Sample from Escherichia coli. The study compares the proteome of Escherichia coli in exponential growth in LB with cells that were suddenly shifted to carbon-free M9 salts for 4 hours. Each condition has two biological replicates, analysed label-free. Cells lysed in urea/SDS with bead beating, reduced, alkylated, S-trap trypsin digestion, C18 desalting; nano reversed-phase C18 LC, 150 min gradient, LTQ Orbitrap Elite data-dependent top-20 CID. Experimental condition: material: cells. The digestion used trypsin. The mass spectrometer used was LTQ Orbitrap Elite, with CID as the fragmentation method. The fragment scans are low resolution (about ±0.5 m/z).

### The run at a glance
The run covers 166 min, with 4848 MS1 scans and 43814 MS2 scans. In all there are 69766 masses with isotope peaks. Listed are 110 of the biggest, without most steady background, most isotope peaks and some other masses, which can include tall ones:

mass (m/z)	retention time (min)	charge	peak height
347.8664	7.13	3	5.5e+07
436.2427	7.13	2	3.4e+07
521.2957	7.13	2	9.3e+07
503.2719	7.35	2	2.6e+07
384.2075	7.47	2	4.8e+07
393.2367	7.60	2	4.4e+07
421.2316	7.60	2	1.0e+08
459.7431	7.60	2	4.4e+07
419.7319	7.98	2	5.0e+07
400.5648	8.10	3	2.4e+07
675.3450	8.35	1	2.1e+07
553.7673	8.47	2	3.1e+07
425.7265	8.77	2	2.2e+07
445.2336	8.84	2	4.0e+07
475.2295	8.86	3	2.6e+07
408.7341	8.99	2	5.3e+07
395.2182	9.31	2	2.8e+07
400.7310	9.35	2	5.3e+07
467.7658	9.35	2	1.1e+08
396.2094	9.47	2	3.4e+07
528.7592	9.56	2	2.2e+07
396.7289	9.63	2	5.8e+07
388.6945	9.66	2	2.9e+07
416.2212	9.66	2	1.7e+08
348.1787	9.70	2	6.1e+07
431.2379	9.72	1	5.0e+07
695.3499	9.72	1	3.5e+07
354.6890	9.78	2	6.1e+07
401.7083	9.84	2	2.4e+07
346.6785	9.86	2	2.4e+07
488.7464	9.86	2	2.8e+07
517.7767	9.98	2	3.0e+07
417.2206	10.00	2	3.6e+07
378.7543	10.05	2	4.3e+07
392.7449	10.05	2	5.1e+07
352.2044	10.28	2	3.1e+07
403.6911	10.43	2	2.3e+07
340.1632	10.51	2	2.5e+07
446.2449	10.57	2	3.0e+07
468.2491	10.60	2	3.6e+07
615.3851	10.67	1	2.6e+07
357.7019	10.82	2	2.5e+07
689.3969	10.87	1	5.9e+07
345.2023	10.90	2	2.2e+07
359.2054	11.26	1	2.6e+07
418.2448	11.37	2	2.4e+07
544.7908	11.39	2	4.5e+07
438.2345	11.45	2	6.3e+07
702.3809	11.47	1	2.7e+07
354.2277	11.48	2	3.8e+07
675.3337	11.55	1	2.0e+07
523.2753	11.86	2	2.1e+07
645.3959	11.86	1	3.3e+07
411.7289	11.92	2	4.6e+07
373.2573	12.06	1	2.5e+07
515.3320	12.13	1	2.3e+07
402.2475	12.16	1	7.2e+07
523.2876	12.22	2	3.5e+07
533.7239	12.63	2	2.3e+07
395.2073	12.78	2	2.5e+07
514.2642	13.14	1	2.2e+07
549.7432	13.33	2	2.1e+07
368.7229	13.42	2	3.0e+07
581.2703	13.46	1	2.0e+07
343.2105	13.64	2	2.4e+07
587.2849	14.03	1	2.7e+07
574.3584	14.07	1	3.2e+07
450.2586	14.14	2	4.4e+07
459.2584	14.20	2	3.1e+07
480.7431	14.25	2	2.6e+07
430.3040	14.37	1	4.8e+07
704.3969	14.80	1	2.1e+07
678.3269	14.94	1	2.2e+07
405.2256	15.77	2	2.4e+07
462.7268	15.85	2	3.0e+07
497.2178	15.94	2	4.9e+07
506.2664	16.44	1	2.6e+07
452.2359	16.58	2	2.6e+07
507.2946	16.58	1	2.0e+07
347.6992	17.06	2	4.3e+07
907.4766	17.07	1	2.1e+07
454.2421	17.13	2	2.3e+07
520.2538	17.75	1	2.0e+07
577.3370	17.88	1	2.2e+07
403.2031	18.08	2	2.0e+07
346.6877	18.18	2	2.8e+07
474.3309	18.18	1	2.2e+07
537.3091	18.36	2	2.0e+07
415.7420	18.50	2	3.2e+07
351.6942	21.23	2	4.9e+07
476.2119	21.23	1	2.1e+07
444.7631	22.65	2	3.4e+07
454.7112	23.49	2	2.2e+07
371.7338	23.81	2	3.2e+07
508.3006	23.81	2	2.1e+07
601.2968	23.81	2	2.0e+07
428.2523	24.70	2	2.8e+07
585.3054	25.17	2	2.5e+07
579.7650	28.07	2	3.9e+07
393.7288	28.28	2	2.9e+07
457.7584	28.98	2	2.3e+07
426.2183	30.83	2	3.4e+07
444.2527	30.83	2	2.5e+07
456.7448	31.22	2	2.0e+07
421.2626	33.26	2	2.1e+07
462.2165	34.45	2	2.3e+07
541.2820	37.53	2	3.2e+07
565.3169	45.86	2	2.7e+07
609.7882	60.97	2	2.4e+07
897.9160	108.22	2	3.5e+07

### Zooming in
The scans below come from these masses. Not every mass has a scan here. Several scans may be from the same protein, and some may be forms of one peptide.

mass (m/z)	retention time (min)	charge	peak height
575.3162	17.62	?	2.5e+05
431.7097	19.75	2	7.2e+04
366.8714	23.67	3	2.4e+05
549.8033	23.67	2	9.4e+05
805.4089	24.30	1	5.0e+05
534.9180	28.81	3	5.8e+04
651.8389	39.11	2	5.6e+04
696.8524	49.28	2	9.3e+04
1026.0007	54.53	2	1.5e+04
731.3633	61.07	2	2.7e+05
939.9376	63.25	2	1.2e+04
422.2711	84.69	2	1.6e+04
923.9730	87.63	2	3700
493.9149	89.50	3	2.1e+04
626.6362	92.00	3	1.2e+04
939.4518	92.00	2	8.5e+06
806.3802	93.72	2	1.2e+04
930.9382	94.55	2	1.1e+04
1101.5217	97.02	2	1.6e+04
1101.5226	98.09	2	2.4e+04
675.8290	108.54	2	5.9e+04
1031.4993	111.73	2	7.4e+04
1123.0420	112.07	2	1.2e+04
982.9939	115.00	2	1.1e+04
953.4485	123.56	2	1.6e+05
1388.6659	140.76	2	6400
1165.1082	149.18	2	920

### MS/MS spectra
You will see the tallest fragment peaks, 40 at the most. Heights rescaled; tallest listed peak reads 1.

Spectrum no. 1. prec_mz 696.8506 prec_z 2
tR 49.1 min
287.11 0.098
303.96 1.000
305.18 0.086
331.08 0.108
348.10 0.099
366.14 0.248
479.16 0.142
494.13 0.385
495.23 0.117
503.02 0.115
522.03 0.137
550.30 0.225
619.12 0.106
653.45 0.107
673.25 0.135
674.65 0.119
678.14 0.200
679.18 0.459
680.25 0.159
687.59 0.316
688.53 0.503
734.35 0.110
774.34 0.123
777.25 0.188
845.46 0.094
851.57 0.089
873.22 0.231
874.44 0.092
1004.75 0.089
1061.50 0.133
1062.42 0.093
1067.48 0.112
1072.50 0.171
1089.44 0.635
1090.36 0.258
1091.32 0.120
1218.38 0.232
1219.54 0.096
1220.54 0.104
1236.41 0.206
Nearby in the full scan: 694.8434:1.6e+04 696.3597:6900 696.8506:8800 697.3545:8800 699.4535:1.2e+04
Peptide call: RTMNLGTVSEER 0.99
From: Aerobic respiration control protein ArcA (arcA, P0A9Q3)
Marked peaks: 303.96 y2, 619.12 y5, 777.25 y7, 1236.41 y11, 503.02 b4, 673.25 b6, 774.34 b7, 873.22 b8, 1089.44 b10, 1218.38 b11, 687.59 prec-H2O²⁺, 688.53 prec-NH3²⁺, 1090.36 b10+i, 1219.54 b11+i

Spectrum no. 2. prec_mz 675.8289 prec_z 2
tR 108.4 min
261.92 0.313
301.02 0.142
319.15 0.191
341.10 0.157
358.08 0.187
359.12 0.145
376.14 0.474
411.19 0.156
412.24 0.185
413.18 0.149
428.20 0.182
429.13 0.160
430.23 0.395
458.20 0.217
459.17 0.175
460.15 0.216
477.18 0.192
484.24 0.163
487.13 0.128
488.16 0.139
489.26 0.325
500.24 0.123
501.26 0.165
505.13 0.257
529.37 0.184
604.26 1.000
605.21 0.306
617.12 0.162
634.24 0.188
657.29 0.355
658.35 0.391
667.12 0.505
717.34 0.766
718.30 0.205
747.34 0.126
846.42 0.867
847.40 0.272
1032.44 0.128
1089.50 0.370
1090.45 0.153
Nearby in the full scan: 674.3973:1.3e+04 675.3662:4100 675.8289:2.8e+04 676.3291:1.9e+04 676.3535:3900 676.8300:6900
Peptide call: FNGWELDINSR 0.99
From: Aerobic respiration control protein ArcA (arcA, P0A9Q3)
Marked peaks: 376.14 y3, 489.26 y4, 604.26 y5, 717.34 y6, 846.42 y7, 1032.44 y8, 1089.50 y9, 319.15 b3, 505.13 b4, 634.24 b5, 747.34 b6, 358.08 y3-H2O, 301.02 b3-H2O, 487.13 b4-H2O, 488.16 b4-NH3, 617.12 b5-NH3, 477.18 a4, 261.92 y2 or b2, 667.12 prec-H2O²⁺, 605.21 y5+i, 718.30 y6+i, 847.40 y7+i, 1090.45 y9+i

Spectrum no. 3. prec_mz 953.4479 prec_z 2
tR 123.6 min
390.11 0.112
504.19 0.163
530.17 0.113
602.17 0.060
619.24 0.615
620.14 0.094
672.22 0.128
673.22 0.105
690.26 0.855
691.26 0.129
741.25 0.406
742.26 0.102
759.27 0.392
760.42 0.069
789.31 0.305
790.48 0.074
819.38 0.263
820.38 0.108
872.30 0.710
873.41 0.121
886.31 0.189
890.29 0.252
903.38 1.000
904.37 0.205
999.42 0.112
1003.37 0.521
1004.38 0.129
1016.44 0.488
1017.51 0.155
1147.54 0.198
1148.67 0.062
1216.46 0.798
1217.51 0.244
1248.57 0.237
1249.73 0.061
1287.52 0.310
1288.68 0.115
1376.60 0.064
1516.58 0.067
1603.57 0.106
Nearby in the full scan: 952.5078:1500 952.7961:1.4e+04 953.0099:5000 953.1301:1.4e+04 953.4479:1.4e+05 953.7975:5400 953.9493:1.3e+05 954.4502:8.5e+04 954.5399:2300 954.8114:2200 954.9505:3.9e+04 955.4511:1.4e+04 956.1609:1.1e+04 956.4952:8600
Peptide call: [Formyl]-MIQEQTMLNVADNSGAR 0.90
From: Large ribosomal subunit protein uL14 (rplN, P0ADY5)
Marked peaks: 390.11 y4, 504.19 y5, 619.24 y6, 690.26 y7, 789.31 y8, 903.38 y9, 1016.44 y10, 1147.54 y11, 1248.57 y12, 1376.60 y13, 530.17 b4, 759.27 b6, 890.29 b7, 1003.37 b8, 1216.46 b10, 1287.52 b11, 1516.58 b13, 1603.57 b14, 602.17 y6-NH3, 672.22 y7-H2O, 886.31 y9-NH3, 999.42 y10-NH3, 741.25 b6-H2O, 872.30 b7-H2O, 620.14 y6+i, 691.26 y7+i, 760.42 b6+i, 790.48 y8+i, 873.41 b7-H2O+i, 904.37 y9+i, 1004.38 b8+i, 1017.51 y10+i, 1148.67 y11+i, 1217.51 b10+i, 1249.73 y12+i, 1288.68 b11+i

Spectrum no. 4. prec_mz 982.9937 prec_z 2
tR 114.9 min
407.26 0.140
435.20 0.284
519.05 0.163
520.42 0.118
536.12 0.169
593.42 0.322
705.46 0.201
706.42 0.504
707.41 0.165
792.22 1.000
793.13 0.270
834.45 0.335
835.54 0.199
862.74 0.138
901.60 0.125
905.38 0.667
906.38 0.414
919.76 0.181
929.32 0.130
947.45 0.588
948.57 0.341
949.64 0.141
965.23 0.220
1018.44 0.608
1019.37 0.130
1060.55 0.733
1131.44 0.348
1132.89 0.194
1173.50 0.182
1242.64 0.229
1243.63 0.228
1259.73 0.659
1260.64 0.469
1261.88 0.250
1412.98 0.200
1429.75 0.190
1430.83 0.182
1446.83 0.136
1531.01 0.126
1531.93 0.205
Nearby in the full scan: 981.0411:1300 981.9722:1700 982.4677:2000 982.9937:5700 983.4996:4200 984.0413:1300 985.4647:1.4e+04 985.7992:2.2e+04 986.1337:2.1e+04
Peptide call: [Gln->pyro-Glu]-QGEHTGIQLILSGEESQR 0.99
From: Murein hydrolase activator EnvC (envC, P37690)
Marked peaks: 705.46 y6, 792.22 y7, 905.38 y8, 1018.44 y9, 1131.44 y10, 1259.73 y11, 1429.75 y13, 1531.01 y14, 435.20 b4, 536.12 b5, 593.42 b6, 706.42 b7, 834.45 b8, 947.45 b9, 1060.55 b10, 1173.50 b11, 1446.83 b14, 929.32 b9-H2O, 407.26 a4, 519.05 y4 or b5-NH3, 1242.64 b12-H2O or y11-NH3, 707.41 b7+i, 793.13 y7+i, 835.54 b8+i, 906.38 y8+i, 948.57 b9+i, 1019.37 y9+i, 1430.83 y13+i

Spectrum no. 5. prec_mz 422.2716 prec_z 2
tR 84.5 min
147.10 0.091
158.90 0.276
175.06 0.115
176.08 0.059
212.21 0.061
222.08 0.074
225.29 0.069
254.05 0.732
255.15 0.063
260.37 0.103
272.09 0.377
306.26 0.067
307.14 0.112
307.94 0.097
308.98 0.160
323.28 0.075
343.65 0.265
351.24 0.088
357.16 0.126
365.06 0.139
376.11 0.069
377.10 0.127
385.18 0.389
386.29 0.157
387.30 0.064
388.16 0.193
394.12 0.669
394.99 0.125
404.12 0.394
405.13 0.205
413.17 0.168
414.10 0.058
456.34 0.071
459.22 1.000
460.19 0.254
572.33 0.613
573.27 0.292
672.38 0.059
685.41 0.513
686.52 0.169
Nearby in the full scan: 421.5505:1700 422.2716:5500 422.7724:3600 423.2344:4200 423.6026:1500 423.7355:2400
Peptide call: ASLLAQLK 0.99
From: Murein hydrolase activator EnvC (envC, P37690)
Marked peaks: 147.10 y1, 388.16 y3, 459.22 y4, 572.33 y5, 685.41 y6, 343.65 y6²⁺, 158.90 b2, 272.09 b3, 385.18 b4, 456.34 b5, 254.05 b3-H2O, 357.16 a4, 413.17 prec-H2O²⁺, 460.19 y4+i, 573.27 y5+i, 686.52 y6+i

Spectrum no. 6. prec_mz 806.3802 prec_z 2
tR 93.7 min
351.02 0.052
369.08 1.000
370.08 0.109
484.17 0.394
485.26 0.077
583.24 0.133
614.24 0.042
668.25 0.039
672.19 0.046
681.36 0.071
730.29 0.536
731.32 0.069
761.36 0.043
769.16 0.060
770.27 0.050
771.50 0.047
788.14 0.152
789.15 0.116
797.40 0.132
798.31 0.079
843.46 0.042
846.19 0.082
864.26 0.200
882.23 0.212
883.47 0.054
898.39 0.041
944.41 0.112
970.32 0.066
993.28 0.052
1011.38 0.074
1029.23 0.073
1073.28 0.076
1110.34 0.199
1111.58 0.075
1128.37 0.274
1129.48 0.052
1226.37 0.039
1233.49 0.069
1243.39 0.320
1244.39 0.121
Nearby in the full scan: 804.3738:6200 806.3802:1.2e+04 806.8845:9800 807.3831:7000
Peptide call: SYQC[Carbamidomethyl]ETIFVDPPR 0.99
From: tRNA/tmRNA (uracil-C(5))-methyltransferase (trmA, P23003)
Marked peaks: 369.08 y3, 484.17 y4, 583.24 y5, 730.29 y6, 843.46 y7, 944.41 y8, 1233.49 y10, 681.36 y11²⁺, 668.25 b5, 769.16 b6, 882.23 b7, 1029.23 b8, 1128.37 b9, 1243.39 b10, 672.19 y11-H2O²⁺, 864.26 b7-H2O, 1011.38 b8-H2O, 1110.34 b9-H2O, 1226.37 b10-NH3, 797.40 prec-H2O²⁺, 370.08 y3+i, 485.26 y4+i, 731.32 y6+i, 1129.48 b9+i, 1244.39 b10+i

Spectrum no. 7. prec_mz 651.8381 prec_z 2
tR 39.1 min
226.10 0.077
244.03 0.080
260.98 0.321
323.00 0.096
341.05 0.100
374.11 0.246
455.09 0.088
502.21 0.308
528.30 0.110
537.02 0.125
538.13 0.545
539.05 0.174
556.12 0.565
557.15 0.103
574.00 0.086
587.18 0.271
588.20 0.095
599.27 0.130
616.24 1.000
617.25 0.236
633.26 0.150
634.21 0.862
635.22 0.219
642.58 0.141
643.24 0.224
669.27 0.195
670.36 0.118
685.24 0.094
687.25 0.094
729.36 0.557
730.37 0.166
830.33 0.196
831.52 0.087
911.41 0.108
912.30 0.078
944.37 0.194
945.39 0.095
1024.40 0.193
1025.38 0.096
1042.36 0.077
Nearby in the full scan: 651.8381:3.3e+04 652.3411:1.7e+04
Peptide call: ETQNTLNQLNK 0.99
From: Murein hydrolase activator EnvC (envC, P37690)
Marked peaks: 260.98 y2, 374.11 y3, 502.21 y4, 616.24 y5, 729.36 y6, 830.33 y7, 944.37 y8, 587.18 y10²⁺, 574.00 b5, 687.25 b6, 1042.36 b9, 244.03 y2-NH3, 341.05 b3-H2O, 455.09 b4-H2O, 556.12 b5-H2O, 669.27 b6-H2O, 1024.40 b9-H2O, 642.58 prec-H2O²⁺, 617.25 y5+i, 730.37 y6+i, 831.52 y7+i, 945.39 y8+i

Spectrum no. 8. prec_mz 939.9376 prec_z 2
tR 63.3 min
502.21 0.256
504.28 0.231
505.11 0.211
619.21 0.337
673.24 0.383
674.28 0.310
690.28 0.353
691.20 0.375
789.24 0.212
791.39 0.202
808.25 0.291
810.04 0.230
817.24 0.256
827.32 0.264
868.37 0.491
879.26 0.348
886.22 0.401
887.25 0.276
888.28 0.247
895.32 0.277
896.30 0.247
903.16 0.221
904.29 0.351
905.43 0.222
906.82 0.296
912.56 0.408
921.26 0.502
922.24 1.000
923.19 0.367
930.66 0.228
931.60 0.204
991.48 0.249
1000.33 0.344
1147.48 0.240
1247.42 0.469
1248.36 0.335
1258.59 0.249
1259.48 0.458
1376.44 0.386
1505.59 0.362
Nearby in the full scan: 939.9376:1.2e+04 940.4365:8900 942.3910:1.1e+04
Peptide call: MIQ[Deamidated]EQTMLNVADNSGAR 0.15; or MIQEQTMLNVADNSGAR at M+1 0.10; or MIQEQ[Deamidated]TMLNVADNSGAR 0.05; or another sequence or form 0.70
From: Large ribosomal subunit protein uL14 (rplN, P0ADY5), if the peptide is right
Marked peaks for the leading candidate: 504.28 y5, 619.21 y6, 690.28 y7, 789.24 y8, 903.16 y9, 1147.48 y11, 1376.44 y13, 1505.59 y14, 930.66 prec-H2O²⁺

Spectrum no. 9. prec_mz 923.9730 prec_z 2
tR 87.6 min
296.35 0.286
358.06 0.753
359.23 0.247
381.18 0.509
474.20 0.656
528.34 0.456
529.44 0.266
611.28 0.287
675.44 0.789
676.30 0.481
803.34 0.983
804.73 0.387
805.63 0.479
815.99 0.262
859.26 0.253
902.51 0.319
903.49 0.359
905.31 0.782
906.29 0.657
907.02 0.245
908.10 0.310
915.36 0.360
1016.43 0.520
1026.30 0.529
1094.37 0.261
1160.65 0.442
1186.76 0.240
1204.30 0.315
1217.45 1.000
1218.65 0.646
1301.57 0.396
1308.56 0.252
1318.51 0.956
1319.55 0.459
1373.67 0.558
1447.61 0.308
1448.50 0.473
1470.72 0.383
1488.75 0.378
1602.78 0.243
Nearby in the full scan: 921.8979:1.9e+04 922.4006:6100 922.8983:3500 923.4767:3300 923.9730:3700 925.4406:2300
Peptide call: EIGVETGGSNVQFAVNPK at M+1 0.90
From: Carbamoyl phosphate synthase large chain (carB, P63737)
Marked peaks: 358.06 y3, 675.44 y6, 803.34 y7, 902.51 y8, 1016.43 y9, 1160.65 y11, 1217.45 y12, 1447.61 y14, 859.26 y17²⁺, 1488.75 b15, 1602.78 b16, 381.18 b4-H2O, 611.28 b6-H2O, 1470.72 b15-H2O, 528.34 y5 or b5, 1318.51 y13 or b13, 359.23 y3+i, 1218.65 y12+i

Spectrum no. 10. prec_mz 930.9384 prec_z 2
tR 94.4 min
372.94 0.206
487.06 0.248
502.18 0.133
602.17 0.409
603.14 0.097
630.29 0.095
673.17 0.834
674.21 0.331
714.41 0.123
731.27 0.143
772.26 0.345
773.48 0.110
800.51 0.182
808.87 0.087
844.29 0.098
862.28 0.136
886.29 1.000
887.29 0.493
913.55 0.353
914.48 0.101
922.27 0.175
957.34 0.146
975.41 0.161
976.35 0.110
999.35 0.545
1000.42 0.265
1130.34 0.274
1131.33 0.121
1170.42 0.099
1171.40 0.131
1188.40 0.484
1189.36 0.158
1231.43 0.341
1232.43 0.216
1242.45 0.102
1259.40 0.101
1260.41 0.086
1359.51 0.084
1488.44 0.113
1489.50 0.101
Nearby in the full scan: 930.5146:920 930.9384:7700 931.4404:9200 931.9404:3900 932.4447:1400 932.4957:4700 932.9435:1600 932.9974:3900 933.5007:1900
Peptide call: MIQEQTMLNVADN[Ammonia-loss]SGAR 0.65; or another sequence or form 0.35
From: Large ribosomal subunit protein uL14 (rplN, P0ADY5), if the peptide is right
Marked peaks: 487.06 y5, 602.17 y6, 673.17 y7, 772.26 y8, 886.29 y9, 999.35 y10, 1130.34 y11, 1231.43 y12, 1359.51 y13, 1488.44 y14, 808.87 y15²⁺, 372.94 b3, 502.18 b4, 630.29 b5, 731.27 b6, 862.28 b7, 975.41 b8, 1188.40 b10, 1259.40 b11, 844.29 b7-H2O, 957.34 b8-H2O, 1170.42 b10-H2O, 1171.40 b10-NH3, 1242.45 b11-NH3, 603.14 y6+i, 674.21 y7+i, 887.29 y9+i, 976.35 b8+i, 1000.42 y10+i, 1131.33 y11+i, 1189.36 b10+i, 1232.43 y12+i, 1260.41 b11+i, 1489.50 y14+i

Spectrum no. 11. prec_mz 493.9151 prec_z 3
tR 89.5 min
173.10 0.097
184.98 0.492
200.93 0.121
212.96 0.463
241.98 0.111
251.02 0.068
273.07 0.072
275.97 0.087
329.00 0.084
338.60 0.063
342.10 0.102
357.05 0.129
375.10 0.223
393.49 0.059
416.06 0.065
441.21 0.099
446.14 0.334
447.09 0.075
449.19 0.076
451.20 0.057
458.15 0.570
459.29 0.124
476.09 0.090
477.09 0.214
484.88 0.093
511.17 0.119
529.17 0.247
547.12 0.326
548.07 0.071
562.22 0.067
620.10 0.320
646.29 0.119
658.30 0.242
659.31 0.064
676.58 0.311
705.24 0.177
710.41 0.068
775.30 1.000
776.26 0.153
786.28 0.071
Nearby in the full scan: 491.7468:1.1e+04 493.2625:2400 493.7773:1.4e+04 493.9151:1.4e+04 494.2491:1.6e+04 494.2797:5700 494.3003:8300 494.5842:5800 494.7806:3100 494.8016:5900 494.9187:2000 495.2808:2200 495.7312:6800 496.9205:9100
Peptide call: AGLDYHEFTAVTR 0.99
From: tRNA (cytidine(34)-2'-O)-methyltransferase (trmL, P0AGJ7)
Marked peaks: 275.97 y2, 375.10 y3, 446.14 y4, 547.12 y5, 562.22 y9²⁺, 620.10 y10²⁺, 676.58 y11²⁺, 451.20 y11³⁺, 705.24 y12²⁺, 241.98 b3, 357.05 b4, 329.00 b6²⁺, 786.28 b7, 393.49 b7²⁺, 529.17 y5-H2O, 338.60 y6-H2O²⁺, 458.15 b8-H2O²⁺, 447.09 y4+i, 548.07 y5+i

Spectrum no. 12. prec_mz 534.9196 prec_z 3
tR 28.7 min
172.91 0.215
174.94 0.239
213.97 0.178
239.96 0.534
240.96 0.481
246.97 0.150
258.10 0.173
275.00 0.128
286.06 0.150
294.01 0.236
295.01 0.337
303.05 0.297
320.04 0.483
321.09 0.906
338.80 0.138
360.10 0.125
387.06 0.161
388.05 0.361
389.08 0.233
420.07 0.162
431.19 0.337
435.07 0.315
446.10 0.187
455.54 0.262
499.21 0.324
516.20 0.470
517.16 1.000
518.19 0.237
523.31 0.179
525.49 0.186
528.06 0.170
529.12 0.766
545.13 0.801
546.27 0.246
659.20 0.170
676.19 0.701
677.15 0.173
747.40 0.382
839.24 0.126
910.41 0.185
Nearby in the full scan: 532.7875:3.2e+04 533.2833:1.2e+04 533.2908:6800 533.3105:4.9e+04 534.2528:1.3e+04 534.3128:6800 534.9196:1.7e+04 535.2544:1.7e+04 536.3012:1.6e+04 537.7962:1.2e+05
Peptide call: QTDKQYYMNQQR 0.99
From: Phosphoethanolamine transferase EptC (eptC, P0CB39)
Marked peaks: 174.94 y1, 303.05 y2, 431.19 y3, 545.13 y4, 676.19 y5, 338.80 y5²⁺, 839.24 y6, 420.07 y6²⁺, 172.91 b3²⁺, 286.06 y2-NH3, 659.20 y5-NH3, 529.12 prec-H2O³⁺, 546.27 y4+i, 677.15 y5+i

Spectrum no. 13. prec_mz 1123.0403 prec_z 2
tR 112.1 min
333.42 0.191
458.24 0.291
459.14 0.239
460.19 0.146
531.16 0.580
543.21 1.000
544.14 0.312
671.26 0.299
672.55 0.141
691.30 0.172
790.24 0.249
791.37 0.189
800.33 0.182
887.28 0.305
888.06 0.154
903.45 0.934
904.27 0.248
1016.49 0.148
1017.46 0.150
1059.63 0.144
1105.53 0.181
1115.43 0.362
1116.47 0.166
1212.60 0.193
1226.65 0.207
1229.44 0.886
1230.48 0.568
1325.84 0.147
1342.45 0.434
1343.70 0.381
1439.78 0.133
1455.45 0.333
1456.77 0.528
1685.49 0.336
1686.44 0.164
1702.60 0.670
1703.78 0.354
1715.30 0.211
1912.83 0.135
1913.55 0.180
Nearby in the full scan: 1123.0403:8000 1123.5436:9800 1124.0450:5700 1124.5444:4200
Peptide call: [Delta:H(2)C(2)]-FDGNAC[Carbamidomethyl]VLLNNNSEQPIGTR 0.90
From: Large ribosomal subunit protein uL14 (rplN, P0ADY5)
Marked peaks: 543.21 y5, 671.26 y6, 800.33 y7, 887.28 y8, 1115.43 y10, 1229.44 y11, 1342.45 y12, 531.16 b5, 691.30 b6, 790.24 b7, 903.45 b8, 1016.49 b9, 1702.60 b15, 1912.83 b17, 544.14 y5+i, 904.27 b8+i, 1116.47 y10+i, 1230.48 y11+i, 1703.78 b15+i

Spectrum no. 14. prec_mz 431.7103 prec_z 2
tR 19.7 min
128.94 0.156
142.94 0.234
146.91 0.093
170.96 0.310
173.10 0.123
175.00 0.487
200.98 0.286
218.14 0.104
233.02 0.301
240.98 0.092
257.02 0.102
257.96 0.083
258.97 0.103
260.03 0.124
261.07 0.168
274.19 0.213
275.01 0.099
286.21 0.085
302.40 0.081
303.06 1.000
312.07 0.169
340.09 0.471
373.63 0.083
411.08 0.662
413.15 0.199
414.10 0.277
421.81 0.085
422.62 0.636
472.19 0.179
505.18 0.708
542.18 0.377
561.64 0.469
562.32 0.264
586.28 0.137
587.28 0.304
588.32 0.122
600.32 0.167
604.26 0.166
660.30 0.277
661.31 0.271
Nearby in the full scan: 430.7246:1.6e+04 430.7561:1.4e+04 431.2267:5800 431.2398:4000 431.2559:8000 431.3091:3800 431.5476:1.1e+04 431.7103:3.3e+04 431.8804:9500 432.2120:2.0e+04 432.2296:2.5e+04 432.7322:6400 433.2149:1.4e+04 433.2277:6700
Peptide call: EEVAMQR 0.95
From: Murein hydrolase activator EnvC (envC, P37690)
Marked peaks: 175.00 y1, 303.06 y2, 505.18 y4, 604.26 y5, 258.97 b2, 240.98 b2-H2O, 340.09 b3-H2O, 411.08 b4-H2O, 542.18 b5-H2O, 422.62 prec-H2O²⁺

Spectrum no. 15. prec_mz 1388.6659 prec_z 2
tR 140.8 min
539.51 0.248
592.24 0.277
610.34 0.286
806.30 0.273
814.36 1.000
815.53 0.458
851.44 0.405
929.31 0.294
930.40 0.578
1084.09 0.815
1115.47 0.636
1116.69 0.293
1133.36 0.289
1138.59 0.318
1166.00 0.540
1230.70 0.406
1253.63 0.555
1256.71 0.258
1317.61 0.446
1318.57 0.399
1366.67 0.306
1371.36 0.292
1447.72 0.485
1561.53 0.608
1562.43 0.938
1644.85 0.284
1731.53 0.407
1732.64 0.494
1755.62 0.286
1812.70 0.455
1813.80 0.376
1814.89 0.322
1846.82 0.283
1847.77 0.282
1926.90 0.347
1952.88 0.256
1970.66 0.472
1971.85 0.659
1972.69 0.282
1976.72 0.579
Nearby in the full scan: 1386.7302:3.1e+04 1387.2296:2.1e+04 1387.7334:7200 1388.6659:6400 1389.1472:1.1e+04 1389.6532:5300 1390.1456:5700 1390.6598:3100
Peptide call: EIGFYPVGTGPYELDTWNQTDFVK 0.90
From: Glutathione-binding protein GsiB (gsiB, P75797)
Marked peaks: 851.44 y7, 1138.59 y9, 1253.63 y10, 1366.67 y11, 1812.70 y15, 1084.09 y19²⁺, 1166.00 y20²⁺, 610.34 b5, 806.30 b7, 1952.88 y17-H2O, 592.24 b5-H2O, 1813.80 y15+i

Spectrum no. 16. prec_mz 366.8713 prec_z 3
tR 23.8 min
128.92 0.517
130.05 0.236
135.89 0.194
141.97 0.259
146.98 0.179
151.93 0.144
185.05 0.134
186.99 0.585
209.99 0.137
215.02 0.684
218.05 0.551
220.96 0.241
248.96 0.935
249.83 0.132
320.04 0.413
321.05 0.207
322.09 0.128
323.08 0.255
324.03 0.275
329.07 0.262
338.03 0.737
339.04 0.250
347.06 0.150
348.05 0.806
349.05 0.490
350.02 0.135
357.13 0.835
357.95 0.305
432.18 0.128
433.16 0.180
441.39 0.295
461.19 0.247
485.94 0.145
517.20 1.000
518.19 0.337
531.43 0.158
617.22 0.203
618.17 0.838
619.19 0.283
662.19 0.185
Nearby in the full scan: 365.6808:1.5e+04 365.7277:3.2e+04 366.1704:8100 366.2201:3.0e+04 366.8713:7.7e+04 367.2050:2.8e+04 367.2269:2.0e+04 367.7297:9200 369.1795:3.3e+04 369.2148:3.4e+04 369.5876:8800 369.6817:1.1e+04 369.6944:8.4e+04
Peptide call: [Gln->pyro-Glu]-QHVIYKEAK 0.99
From: Large ribosomal subunit protein bL33 (rpmG, P0A7P1)
Marked peaks: 146.98 y1, 218.05 y2, 347.06 y3, 248.96 b2, 348.05 b3, 461.19 b4, 441.39 b7²⁺, 128.92 y1-H2O, 329.07 y3-H2O, 432.18 b7-H2O²⁺, 220.96 a2, 320.04 a3 or y5²⁺, 135.89 imm Y

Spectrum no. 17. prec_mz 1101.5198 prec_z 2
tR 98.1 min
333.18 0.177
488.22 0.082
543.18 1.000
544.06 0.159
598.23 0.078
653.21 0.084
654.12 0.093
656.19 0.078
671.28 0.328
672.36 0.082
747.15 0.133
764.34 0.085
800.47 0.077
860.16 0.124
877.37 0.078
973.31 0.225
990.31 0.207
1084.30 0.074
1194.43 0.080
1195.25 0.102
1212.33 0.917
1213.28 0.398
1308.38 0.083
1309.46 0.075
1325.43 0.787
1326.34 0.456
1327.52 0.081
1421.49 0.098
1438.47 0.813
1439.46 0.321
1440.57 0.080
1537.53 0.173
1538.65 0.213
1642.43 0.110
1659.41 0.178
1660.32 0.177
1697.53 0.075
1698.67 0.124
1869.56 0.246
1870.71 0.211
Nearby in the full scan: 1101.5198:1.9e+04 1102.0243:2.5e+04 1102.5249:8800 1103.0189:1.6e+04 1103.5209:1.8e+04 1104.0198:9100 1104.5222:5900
Peptide call: FDGNAC[Carbamidomethyl]VLLN[Ammonia-loss]NNSEQPIGTR 0.15; or FDGNAC[Carbamidomethyl]VLLNN[Ammonia-loss]NSEQPIGTR 0.10; or FDGNAC[Carbamidomethyl]VLLNNN[Ammonia-loss]SEQPIGTR 0.10; or another sequence or form 0.65
From: Large ribosomal subunit protein uL14 (rplN, P0ADY5), if the peptide is right
Marked peaks for the leading candidate: 333.18 y3, 543.18 y5, 671.28 y6, 800.47 y7, 1212.33 y11, 1325.43 y12, 1438.47 y13, 1537.53 y14, 1697.53 y15, 764.34 b7, 877.37 b8, 990.31 b9, 1659.41 b15, 1869.56 b17, 653.21 y6-H2O, 1194.43 y11-H2O, 1195.25 y11-NH3, 1308.38 y12-NH3, 1421.49 y13-NH3, 488.22 b5-NH3, 747.15 b7-NH3, 860.16 b8-NH3, 973.31 b9-NH3, 1642.43 b15-NH3, 654.12 y6-NH3 or y12-H2O²⁺, 544.06 y5+i, 672.36 y6+i, 1213.28 y11+i, 1309.46 y12-NH3+i, 1326.34 y12+i, 1439.46 y13+i, 1660.32 b15+i, 1870.71 b17+i

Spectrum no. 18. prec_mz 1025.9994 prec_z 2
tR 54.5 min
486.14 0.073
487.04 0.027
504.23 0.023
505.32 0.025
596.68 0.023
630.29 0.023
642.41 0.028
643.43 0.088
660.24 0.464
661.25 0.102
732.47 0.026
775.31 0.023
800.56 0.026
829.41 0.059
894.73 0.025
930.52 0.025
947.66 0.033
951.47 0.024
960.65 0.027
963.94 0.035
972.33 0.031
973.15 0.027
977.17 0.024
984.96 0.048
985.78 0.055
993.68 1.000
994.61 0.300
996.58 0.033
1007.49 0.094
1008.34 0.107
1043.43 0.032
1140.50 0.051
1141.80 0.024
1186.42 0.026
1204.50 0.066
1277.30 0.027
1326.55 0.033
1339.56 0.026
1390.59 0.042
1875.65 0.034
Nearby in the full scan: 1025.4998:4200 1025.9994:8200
Peptide call: MIQEQTM[Oxidation]LNVADNSGARR at M+1 0.65; or M[Oxidation]IQEQTMLNVADNSGARR at M+1 0.25
From: Large ribosomal subunit protein uL14 (rplN, P0ADY5)
Marked peaks for the leading candidate: 660.24 y6, 775.31 y7, 630.29 b5, 1204.50 b10, 1390.59 b12, 1875.65 b17, 642.41 y6-H2O, 643.43 y6-NH3, 829.41 y8-NH3, 1186.42 b10-H2O, 661.25 y6+i

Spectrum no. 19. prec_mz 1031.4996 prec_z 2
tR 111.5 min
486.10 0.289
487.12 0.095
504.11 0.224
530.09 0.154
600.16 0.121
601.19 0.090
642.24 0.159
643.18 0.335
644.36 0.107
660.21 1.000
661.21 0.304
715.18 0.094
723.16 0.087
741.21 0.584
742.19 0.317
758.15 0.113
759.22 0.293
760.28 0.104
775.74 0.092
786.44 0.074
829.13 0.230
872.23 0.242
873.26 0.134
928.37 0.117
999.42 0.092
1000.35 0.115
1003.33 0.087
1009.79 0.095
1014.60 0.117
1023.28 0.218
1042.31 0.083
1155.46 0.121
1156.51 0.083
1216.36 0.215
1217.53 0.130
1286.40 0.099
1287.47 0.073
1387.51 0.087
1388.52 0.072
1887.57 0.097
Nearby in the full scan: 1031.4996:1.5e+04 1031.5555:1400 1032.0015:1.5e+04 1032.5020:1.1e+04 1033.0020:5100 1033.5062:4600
Peptide call: [Formyl]-MIQEQTMLNVADNSGARR 0.35; or another sequence or form 0.65
From: Large ribosomal subunit protein uL14 (rplN, P0ADY5), if the peptide is right
Marked peaks: 660.21 y6, 530.09 b4, 759.22 b6, 1003.33 b8, 1216.36 b10, 1887.57 b17, 642.24 y6-H2O, 829.13 y8-NH3, 928.37 y9-NH3, 1042.31 y10-NH3, 1155.46 y11-NH3, 1286.40 y12-NH3, 1387.51 y13-NH3, 741.21 b6-H2O, 872.23 b7-H2O, 643.18 y6-NH3 or y12-H2O²⁺, 758.15 y7-NH3 or y14-H2O²⁺, 661.21 y6+i, 742.19 b6-H2O+i, 760.28 b6+i, 1156.51 y11-NH3+i, 1217.53 b10+i, 1388.52 y13-NH3+i

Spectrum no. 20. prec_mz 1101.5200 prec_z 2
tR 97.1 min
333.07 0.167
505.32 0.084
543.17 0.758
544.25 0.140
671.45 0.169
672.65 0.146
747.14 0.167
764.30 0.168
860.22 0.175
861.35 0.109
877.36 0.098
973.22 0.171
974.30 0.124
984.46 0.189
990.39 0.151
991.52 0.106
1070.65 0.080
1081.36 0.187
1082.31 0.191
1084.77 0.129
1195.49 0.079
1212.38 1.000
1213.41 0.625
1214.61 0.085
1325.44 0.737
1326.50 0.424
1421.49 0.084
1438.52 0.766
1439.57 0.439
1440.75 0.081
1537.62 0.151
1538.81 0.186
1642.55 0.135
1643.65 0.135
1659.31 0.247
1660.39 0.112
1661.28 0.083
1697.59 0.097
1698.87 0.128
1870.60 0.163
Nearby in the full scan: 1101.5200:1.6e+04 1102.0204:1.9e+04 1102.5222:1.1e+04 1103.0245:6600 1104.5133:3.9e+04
Peptide call: FDGNAC[Carbamidomethyl]VLLNNN[Ammonia-loss]SEQPIGTR 0.30; or FDGNAC[Carbamidomethyl]VLLN[Ammonia-loss]NNSEQPIGTR 0.05; or another sequence or form 0.65
From: Large ribosomal subunit protein uL14 (rplN, P0ADY5), if the peptide is right
Marked peaks for the leading candidate: 333.07 y3, 543.17 y5, 671.45 y6, 984.46 y9, 1212.38 y11, 1325.44 y12, 1438.52 y13, 1537.62 y14, 1697.59 y15, 505.32 b5, 764.30 b7, 877.36 b8, 990.39 b9, 1081.36 y10-NH3, 1195.49 y11-NH3, 1421.49 y13-NH3, 747.14 b7-NH3, 860.22 b8-NH3, 973.22 b9-NH3, 1642.55 b15-NH3, 544.25 y5+i, 861.35 b8-NH3+i, 974.30 b9-NH3+i, 991.52 b9+i, 1213.41 y11+i, 1326.50 y12+i, 1439.57 y13+i, 1643.65 b15-NH3+i

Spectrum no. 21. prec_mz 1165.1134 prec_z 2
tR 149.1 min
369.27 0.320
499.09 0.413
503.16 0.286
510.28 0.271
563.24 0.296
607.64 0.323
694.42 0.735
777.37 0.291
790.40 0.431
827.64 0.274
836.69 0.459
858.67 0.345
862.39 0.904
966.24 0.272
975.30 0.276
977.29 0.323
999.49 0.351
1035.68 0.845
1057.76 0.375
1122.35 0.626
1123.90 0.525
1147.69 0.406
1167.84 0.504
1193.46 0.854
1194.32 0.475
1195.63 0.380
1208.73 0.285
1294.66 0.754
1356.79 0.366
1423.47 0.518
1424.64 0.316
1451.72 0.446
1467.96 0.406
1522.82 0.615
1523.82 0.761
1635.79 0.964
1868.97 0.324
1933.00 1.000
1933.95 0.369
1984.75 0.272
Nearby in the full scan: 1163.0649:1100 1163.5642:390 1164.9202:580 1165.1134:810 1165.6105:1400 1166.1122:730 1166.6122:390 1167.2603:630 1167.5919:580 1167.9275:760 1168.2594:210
Peptide call: APDIPSILVETAFISNVEEER 0.90
From: N-acetylmuramoyl-L-alanine amidase AmiC (amiC, P63883)
Marked peaks: 862.39 y7, 975.30 y8, 1122.35 y9, 1193.46 y10, 1294.66 y11, 1423.47 y12, 1522.82 y13, 1635.79 y14, 1933.00 y17, 694.42 b7, 1035.68 b10, 1467.96 b14, 563.24 b6-H2O, 1194.32 y10+i, 1424.64 y12+i, 1933.95 y17+i

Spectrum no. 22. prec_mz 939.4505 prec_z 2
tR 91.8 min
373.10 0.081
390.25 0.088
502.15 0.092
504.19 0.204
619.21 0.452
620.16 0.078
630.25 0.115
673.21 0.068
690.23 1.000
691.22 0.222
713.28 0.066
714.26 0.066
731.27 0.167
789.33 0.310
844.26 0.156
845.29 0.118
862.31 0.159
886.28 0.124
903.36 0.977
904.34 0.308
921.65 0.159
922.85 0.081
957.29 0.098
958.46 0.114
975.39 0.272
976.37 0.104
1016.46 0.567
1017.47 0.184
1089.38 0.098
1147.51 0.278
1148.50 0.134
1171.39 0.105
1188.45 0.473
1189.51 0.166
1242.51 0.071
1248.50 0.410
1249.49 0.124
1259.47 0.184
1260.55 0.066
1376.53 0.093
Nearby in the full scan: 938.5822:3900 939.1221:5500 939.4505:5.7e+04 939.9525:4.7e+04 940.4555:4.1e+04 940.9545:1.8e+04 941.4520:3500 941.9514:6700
Compared with scan 3, this peptide measures about 27.99 Da lighter. Recurring here: scan 3's y6, y7, y8, y9, y10, y11, y12 and y13. Shifted by that mass: scan 3's b4 to 502.15, b6 to 731.27, b7 to 862.31, b8 to 975.39, b10 to 1188.45.
Peptide call: MIQEQTMLNVADNSGAR 0.99
From: Large ribosomal subunit protein uL14 (rplN, P0ADY5)
Marked peaks: 390.25 y4, 504.19 y5, 619.21 y6, 690.23 y7, 789.33 y8, 903.36 y9, 1016.46 y10, 1147.51 y11, 1248.50 y12, 1376.53 y13, 373.10 b3, 502.15 b4, 630.25 b5, 731.27 b6, 862.31 b7, 975.39 b8, 1089.38 b9, 1188.45 b10, 1259.47 b11, 673.21 y7-NH3, 886.28 y9-NH3, 713.28 b6-H2O, 844.26 b7-H2O, 958.46 b8-NH3, 1171.39 b10-NH3, 1242.51 b11-NH3, 620.16 y6+i, 691.22 y7+i, 904.34 y9+i, 976.37 b8+i, 1017.47 y10+i, 1148.50 y11+i, 1189.51 b10+i, 1249.49 y12+i, 1260.55 b11+i

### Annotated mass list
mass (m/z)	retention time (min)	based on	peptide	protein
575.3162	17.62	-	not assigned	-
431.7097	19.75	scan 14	EEVAMQR	envC
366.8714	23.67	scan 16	[Gln->pyro-Glu]-QHVIYKEAK	rpmG
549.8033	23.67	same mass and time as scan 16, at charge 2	[Gln->pyro-Glu]-QHVIYKEAK	rpmG
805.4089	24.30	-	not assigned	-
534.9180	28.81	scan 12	QTDKQYYMNQQR	eptC
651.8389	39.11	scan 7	ETQNTLNQLNK	envC
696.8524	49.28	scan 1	RTMNLGTVSEER	arcA
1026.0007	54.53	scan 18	MIQEQTM[Oxidation]LNVADNSGARR at M+1 (site uncertain)	rplN
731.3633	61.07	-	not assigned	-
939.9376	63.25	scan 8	MIQ[Deamidated]EQTMLNVADNSGAR (only a guess)	rplN, if the peptide is right
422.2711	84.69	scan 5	ASLLAQLK	envC
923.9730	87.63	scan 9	EIGVETGGSNVQFAVNPK at M+1	carB
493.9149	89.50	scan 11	AGLDYHEFTAVTR	trmL
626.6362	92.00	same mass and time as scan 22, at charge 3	MIQEQTMLNVADNSGAR	rplN
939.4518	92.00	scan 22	MIQEQTMLNVADNSGAR	rplN
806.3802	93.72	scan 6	SYQC[Carbamidomethyl]ETIFVDPPR	trmA
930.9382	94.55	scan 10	MIQEQTMLNVADN[Ammonia-loss]SGAR (uncertain)	rplN, if the peptide is right
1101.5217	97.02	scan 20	FDGNAC[Carbamidomethyl]VLLNNN[Ammonia-loss]SEQPIGTR (only a guess)	rplN, if the peptide is right
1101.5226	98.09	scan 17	FDGNAC[Carbamidomethyl]VLLN[Ammonia-loss]NNSEQPIGTR (only a guess)	rplN, if the peptide is right
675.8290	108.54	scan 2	FNGWELDINSR	arcA
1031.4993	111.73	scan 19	[Formyl]-MIQEQTMLNVADNSGARR (only a guess)	rplN, if the peptide is right
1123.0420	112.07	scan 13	[Delta:H(2)C(2)]-FDGNAC[Carbamidomethyl]VLLNNNSEQPIGTR	rplN
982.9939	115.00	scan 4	[Gln->pyro-Glu]-QGEHTGIQLILSGEESQR	envC
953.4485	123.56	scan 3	[Formyl]-MIQEQTMLNVADNSGAR	rplN
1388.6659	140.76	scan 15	EIGFYPVGTGPYELDTWNQTDFVK	gsiB
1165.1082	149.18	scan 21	APDIPSILVETAFISNVEEER	amiC

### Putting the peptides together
- Scans 1 and 2: 2 peptides of Aerobic respiration control protein ArcA (arcA, P0A9Q3). These scans cover residues 120-131 and 139-149 of its 238 residues.
- Scans 3, 13, 18 and 22: 3 peptides of Large ribosomal subunit protein uL14 (rplN, P0ADY5). These scans cover residues 1-18 and 79-98 of its 123 residues. Scans 8, 10, 17, 19 and 20 may belong here too.
- Scans 4, 5, 7 and 14: 4 peptides of Murein hydrolase activator EnvC (envC, P37690). These scans cover residues 62-69, 84-94, 127-144 and 171-177 of its 419 residues.